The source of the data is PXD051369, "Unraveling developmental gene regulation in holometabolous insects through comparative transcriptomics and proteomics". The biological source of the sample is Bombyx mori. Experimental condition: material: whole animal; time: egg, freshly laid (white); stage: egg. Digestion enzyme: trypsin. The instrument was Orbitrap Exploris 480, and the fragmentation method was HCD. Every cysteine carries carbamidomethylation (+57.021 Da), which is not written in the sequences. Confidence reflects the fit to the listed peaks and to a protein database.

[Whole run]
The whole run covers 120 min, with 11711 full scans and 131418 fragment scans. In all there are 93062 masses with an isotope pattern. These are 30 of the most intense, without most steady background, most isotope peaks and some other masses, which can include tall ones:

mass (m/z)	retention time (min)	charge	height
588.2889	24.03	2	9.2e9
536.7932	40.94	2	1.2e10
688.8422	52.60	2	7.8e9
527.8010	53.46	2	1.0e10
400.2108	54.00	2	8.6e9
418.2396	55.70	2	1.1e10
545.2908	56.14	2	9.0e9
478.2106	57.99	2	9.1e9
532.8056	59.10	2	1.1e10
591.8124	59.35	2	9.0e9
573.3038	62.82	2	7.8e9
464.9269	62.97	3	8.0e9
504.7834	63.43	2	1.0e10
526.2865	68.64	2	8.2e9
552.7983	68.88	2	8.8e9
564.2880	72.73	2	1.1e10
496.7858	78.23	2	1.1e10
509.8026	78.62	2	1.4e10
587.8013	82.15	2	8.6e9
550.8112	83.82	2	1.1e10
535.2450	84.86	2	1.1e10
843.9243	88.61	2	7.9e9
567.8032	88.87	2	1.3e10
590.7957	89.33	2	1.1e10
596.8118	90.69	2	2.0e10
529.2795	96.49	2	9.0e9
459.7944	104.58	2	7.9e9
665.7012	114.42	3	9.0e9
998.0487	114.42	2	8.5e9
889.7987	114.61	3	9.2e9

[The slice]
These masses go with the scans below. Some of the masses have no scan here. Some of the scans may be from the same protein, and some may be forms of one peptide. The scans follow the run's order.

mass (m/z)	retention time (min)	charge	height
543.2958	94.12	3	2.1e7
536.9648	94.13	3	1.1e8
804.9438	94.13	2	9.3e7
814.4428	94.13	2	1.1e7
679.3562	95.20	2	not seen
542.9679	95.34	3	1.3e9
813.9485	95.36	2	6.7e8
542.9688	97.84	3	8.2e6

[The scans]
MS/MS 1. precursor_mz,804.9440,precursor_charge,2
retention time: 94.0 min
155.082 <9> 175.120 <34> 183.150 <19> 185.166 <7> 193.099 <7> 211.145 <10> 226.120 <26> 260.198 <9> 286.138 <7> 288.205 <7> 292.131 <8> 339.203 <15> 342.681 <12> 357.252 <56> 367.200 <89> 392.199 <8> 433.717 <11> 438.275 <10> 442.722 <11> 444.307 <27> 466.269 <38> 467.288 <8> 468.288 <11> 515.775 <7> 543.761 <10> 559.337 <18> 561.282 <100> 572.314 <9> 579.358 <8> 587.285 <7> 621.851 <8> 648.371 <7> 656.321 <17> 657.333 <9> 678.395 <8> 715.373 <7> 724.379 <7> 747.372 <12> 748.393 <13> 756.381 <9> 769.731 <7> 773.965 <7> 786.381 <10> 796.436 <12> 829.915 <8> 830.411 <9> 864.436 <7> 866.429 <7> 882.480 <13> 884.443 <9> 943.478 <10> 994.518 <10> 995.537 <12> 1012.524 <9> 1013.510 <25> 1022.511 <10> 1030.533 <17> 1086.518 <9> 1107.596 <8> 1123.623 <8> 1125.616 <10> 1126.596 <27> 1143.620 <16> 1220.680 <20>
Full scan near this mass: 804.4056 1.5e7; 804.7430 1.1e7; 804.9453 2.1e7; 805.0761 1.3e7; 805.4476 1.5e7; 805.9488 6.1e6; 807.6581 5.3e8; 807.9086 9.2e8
Possible sequences:
  D[Dehydrated]GVLVINIEDDRIR, 0.85
Source protein: Vitellogenin (VG, Q27309)
Ions assigned: 367.200 b4, 466.269 b5, 175.120 y1, 1126.596 y9-NH3, 444.307 y3, 226.120 a3, 1013.510 y8-NH3, 559.337 y4, 1030.533 y8, 1143.620 y9, 339.203 a4, 796.436 precursor-NH3++, 1125.616 y9-H2O, 786.381 y6-NH3, 438.275 a5, 572.314 y9++, 657.333 y5-NH3, 1012.524 y8-H2O, 579.358 b6, 621.851 y10++, 678.395 y11++, 288.205 y2, 515.775 y8++

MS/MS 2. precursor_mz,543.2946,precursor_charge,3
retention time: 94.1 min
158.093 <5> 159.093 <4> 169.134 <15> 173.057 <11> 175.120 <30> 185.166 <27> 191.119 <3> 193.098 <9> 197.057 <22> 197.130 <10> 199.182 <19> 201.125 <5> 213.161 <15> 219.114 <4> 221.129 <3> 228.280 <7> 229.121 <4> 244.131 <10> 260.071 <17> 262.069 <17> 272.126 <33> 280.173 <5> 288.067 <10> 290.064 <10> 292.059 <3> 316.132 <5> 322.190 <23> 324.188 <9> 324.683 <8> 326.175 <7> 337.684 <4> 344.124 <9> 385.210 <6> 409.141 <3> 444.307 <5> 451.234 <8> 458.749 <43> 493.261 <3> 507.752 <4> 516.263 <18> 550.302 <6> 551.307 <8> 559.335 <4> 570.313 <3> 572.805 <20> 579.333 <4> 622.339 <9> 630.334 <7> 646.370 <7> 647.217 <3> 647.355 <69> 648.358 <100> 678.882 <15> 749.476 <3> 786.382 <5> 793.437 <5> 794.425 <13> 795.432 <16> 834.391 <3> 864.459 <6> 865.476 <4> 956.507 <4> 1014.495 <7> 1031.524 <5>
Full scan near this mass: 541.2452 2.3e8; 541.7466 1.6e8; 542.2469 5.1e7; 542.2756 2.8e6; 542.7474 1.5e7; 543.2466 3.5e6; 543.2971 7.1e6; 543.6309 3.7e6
Against scan 1, the neutral mass is about 18.99 Da heavier. Shared peaks include scan 1's y1, y3 and y4.
Possible sequences:
  DGVLVIN[Deamidated]IEDDRIR, 0.99
Source protein: Vitellogenin (VG, Q27309)
Ions assigned: 458.749 y7++, 272.126 b3, 175.120 y1, 572.805 y9++, 516.263 y8++, 678.882 y11++, 173.057 b2, 244.131 a3, 622.339 y10++, 1014.495 y8-NH3, 385.210 b4, 786.382 y6-NH3, 1031.524 y8, 444.307 y3, 280.173 y4++, 158.093 y1-NH3, 337.684 y5++, 507.752 y8-NH3++, 559.335 y4

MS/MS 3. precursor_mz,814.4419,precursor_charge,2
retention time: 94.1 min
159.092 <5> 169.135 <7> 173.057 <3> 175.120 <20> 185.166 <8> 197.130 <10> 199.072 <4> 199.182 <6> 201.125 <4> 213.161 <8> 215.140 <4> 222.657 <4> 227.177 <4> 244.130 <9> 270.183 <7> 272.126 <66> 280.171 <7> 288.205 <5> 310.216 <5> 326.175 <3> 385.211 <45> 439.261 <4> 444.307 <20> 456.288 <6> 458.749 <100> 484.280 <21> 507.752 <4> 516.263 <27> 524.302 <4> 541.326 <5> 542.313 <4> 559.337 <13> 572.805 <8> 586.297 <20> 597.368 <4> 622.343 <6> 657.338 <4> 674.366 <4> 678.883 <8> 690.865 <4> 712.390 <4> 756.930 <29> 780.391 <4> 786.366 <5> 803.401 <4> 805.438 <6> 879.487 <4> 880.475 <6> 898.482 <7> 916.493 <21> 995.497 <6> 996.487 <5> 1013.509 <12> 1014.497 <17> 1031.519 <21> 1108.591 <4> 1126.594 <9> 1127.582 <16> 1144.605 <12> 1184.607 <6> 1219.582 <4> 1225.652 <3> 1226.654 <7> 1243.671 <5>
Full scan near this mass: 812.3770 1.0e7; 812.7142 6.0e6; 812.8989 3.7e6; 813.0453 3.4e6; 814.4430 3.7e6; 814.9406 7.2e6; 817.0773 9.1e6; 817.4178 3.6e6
Same neutral mass as scan 2, at another charge and at about the same time. Recurring here: that scan's y3, y4, y7++, y8, y8++, y9++, y10++ and y11++.
Possible sequences:
  DGVLVIN[Deamidated]IEDDRIR, 0.99
Source protein: Vitellogenin (VG, Q27309)
Ions assigned: 458.749 y7++, 272.126 b3, 385.211 b4, 756.930 y13++, 516.263 y8++, 484.280 b5, 1031.519 y8, 916.493 y7, 444.307 y3, 175.120 y1, 1014.497 y8-NH3, 1127.582 y9-NH3, 559.337 y4, 1144.605 y9, 1013.509 y8-H2O, 1126.594 y9-H2O, 244.130 a3, 213.161 VL internal, 678.883 y11++, 185.166 VL-CO internal, 572.805 y9++, 898.482 y7-H2O, 270.183 GVL internal, 1226.654 y10-NH3, 622.343 y10++, 456.288 a5, 805.438 precursor-H2O++, 288.205 y2, 1243.671 y10, 541.326 y4-H2O, 674.366 y5, 597.368 b6, 542.313 y4-NH3, 712.390 b7, 803.401 y6, 507.752 y8-NH3++, 657.338 y5-NH3, 1225.652 y10-H2O, 173.057 b2

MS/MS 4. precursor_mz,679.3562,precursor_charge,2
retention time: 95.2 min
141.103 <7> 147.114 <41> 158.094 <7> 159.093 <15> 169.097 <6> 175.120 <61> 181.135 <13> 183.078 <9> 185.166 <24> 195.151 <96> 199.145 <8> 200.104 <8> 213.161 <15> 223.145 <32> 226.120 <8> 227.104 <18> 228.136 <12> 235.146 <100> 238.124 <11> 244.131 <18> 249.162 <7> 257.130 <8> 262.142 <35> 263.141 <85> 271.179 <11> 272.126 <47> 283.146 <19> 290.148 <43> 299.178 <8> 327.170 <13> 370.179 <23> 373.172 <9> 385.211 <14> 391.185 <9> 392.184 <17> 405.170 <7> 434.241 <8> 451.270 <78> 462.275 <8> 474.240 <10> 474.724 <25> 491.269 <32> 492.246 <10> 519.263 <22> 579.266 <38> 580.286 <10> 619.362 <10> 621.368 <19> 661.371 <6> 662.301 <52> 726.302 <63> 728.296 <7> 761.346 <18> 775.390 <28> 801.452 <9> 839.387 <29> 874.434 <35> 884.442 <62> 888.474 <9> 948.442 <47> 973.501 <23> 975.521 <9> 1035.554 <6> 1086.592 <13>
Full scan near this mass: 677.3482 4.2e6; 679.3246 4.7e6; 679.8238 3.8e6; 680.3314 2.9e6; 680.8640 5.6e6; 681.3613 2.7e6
Against scan 2, this peptide measures about 270.16 Da lighter. The peaks in common include that scan's b3, b4 and y1. Moved by the same mass: scan 2's y8 to 761.346 (y6 here).
Possible sequences:
  DGVLVINIEDDR, 0.99
Source protein: Vitellogenin (VG, Q27309)
Ions assigned: 175.120 y1, 272.126 b3, 290.148 y2, 874.434 y7, 973.501 y8, 761.346 y6, 244.131 a3, 385.211 b4, 1086.592 y9, 158.094 y1-NH3

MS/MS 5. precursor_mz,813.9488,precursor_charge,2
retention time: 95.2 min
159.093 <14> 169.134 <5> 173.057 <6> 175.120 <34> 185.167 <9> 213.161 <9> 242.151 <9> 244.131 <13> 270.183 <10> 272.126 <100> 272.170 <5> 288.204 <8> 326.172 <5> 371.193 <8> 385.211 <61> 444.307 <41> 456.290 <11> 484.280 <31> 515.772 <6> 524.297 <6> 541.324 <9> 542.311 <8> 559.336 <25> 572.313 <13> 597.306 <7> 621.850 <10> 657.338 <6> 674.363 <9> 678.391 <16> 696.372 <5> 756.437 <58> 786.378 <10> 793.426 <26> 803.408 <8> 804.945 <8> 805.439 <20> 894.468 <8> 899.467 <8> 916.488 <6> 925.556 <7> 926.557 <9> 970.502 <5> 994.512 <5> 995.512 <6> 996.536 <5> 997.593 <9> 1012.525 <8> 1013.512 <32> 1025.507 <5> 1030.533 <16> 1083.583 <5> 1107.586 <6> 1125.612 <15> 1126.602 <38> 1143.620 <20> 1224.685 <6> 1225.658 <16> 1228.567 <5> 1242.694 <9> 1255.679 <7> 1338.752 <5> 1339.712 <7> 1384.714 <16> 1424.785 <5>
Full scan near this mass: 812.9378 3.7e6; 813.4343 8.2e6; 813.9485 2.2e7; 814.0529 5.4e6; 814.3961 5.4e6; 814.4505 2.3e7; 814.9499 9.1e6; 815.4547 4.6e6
Against scan 2, this peptide measures about 0.98 Da lighter. Shared peaks include that scan's b2, b3, b4, y1, y3 and y4. Moved by the same mass, divided by the ion's charge: scan 2's y8 to 1030.533, y8++ to 515.772, y9++ to 572.313, y10++ to 621.850, y11++ to 678.391.
Possible sequences:
  DGVLVINIEDDRIR, 0.99
Source protein: Vitellogenin (VG, Q27309)
Ions assigned: 272.126 b3, 385.211 b4, 756.437 y13++, 444.307 y3, 1126.602 y9-NH3, 175.120 y1, 1013.512 y8-NH3, 484.280 b5, 559.336 y4, 1143.620 y9, 805.439 precursor-NH3++, 1030.533 y8, 678.391 y11++, 1225.658 y10-NH3, 1125.612 y9-H2O, 244.131 a3, 572.313 y9++, 786.378 y6-NH3, 621.850 y10++, 270.183 GVL internal, 541.324 y4-H2O, 213.161 VL internal, 1242.694 y10, 185.167 VL-CO internal, 674.363 y5, 288.204 y2, 803.408 y6, 899.467 y7-NH3, 542.311 y4-NH3, 1012.525 y8-H2O, 804.945 precursor-H2O++, 1224.685 y10-H2O, 916.488 y7, 657.338 y5-NH3, 173.057 b2, 515.772 y8++, 1338.752 y11-NH3
Likely co-fragmented peptide: ANSLELYHGNEWMTPVATSYR (3+), giving 597.306 y5, 696.372 y6, 793.426 y7, 1228.567 b11

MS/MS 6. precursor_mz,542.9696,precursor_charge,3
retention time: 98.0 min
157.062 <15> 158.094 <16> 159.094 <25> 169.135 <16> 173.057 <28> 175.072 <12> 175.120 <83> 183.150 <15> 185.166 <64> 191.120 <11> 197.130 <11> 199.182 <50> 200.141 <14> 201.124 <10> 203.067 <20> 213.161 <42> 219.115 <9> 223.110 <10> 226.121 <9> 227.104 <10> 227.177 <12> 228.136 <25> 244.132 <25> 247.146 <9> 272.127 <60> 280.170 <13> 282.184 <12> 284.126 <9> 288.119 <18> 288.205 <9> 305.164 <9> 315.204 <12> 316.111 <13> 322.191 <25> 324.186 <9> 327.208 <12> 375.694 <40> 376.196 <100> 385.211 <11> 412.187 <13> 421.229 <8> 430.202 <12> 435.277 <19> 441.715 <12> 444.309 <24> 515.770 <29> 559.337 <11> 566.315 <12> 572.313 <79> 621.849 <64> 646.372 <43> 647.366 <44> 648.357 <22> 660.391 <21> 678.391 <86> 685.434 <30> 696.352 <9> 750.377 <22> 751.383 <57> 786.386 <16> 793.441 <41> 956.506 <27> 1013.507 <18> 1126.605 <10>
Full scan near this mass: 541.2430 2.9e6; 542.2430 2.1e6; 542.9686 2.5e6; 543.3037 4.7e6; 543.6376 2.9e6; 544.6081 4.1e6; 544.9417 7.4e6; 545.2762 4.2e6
The same neutral mass as scan 5, at another charge, but 3 min later. The peaks in common include scan 5's y1, y2, y3, y4, y8++, y9++, y10++ and y11++.
Possible sequences:
  DGVLVINIEDDRIR, 0.99
Source protein: Vitellogenin (VG, Q27309)
Ions assigned: 678.391 y11++, 175.120 y1, 572.313 y9++, 621.849 y10++, 272.127 b3, 515.770 y8++, 173.057 b2, 244.132 a3, 444.309 y3, 1013.507 y8-NH3, 158.094 y1-NH3, 786.386 y6-NH3, 280.170 y4++, 327.208 VIN internal, 559.337 y4, 385.211 b4, 288.205 y2

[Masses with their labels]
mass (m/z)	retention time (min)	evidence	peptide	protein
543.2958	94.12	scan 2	DGVLVIN[Deamidated]IEDDRIR	VG
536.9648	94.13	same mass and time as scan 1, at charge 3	D[Dehydrated]GVLVINIEDDRIR	VG
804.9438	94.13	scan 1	D[Dehydrated]GVLVINIEDDRIR	VG
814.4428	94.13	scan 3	DGVLVIN[Deamidated]IEDDRIR	VG
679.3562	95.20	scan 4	DGVLVINIEDDR	VG
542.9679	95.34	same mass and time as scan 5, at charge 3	DGVLVINIEDDRIR	VG
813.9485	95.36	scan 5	DGVLVINIEDDRIR	VG
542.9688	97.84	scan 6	DGVLVINIEDDRIR	VG

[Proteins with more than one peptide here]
- Scans 1, 2, 3, 4, 5 and 6: 2 peptides of Vitellogenin (VG, Q27309). These scans cover residues 1566-1579 of its 1782 residues.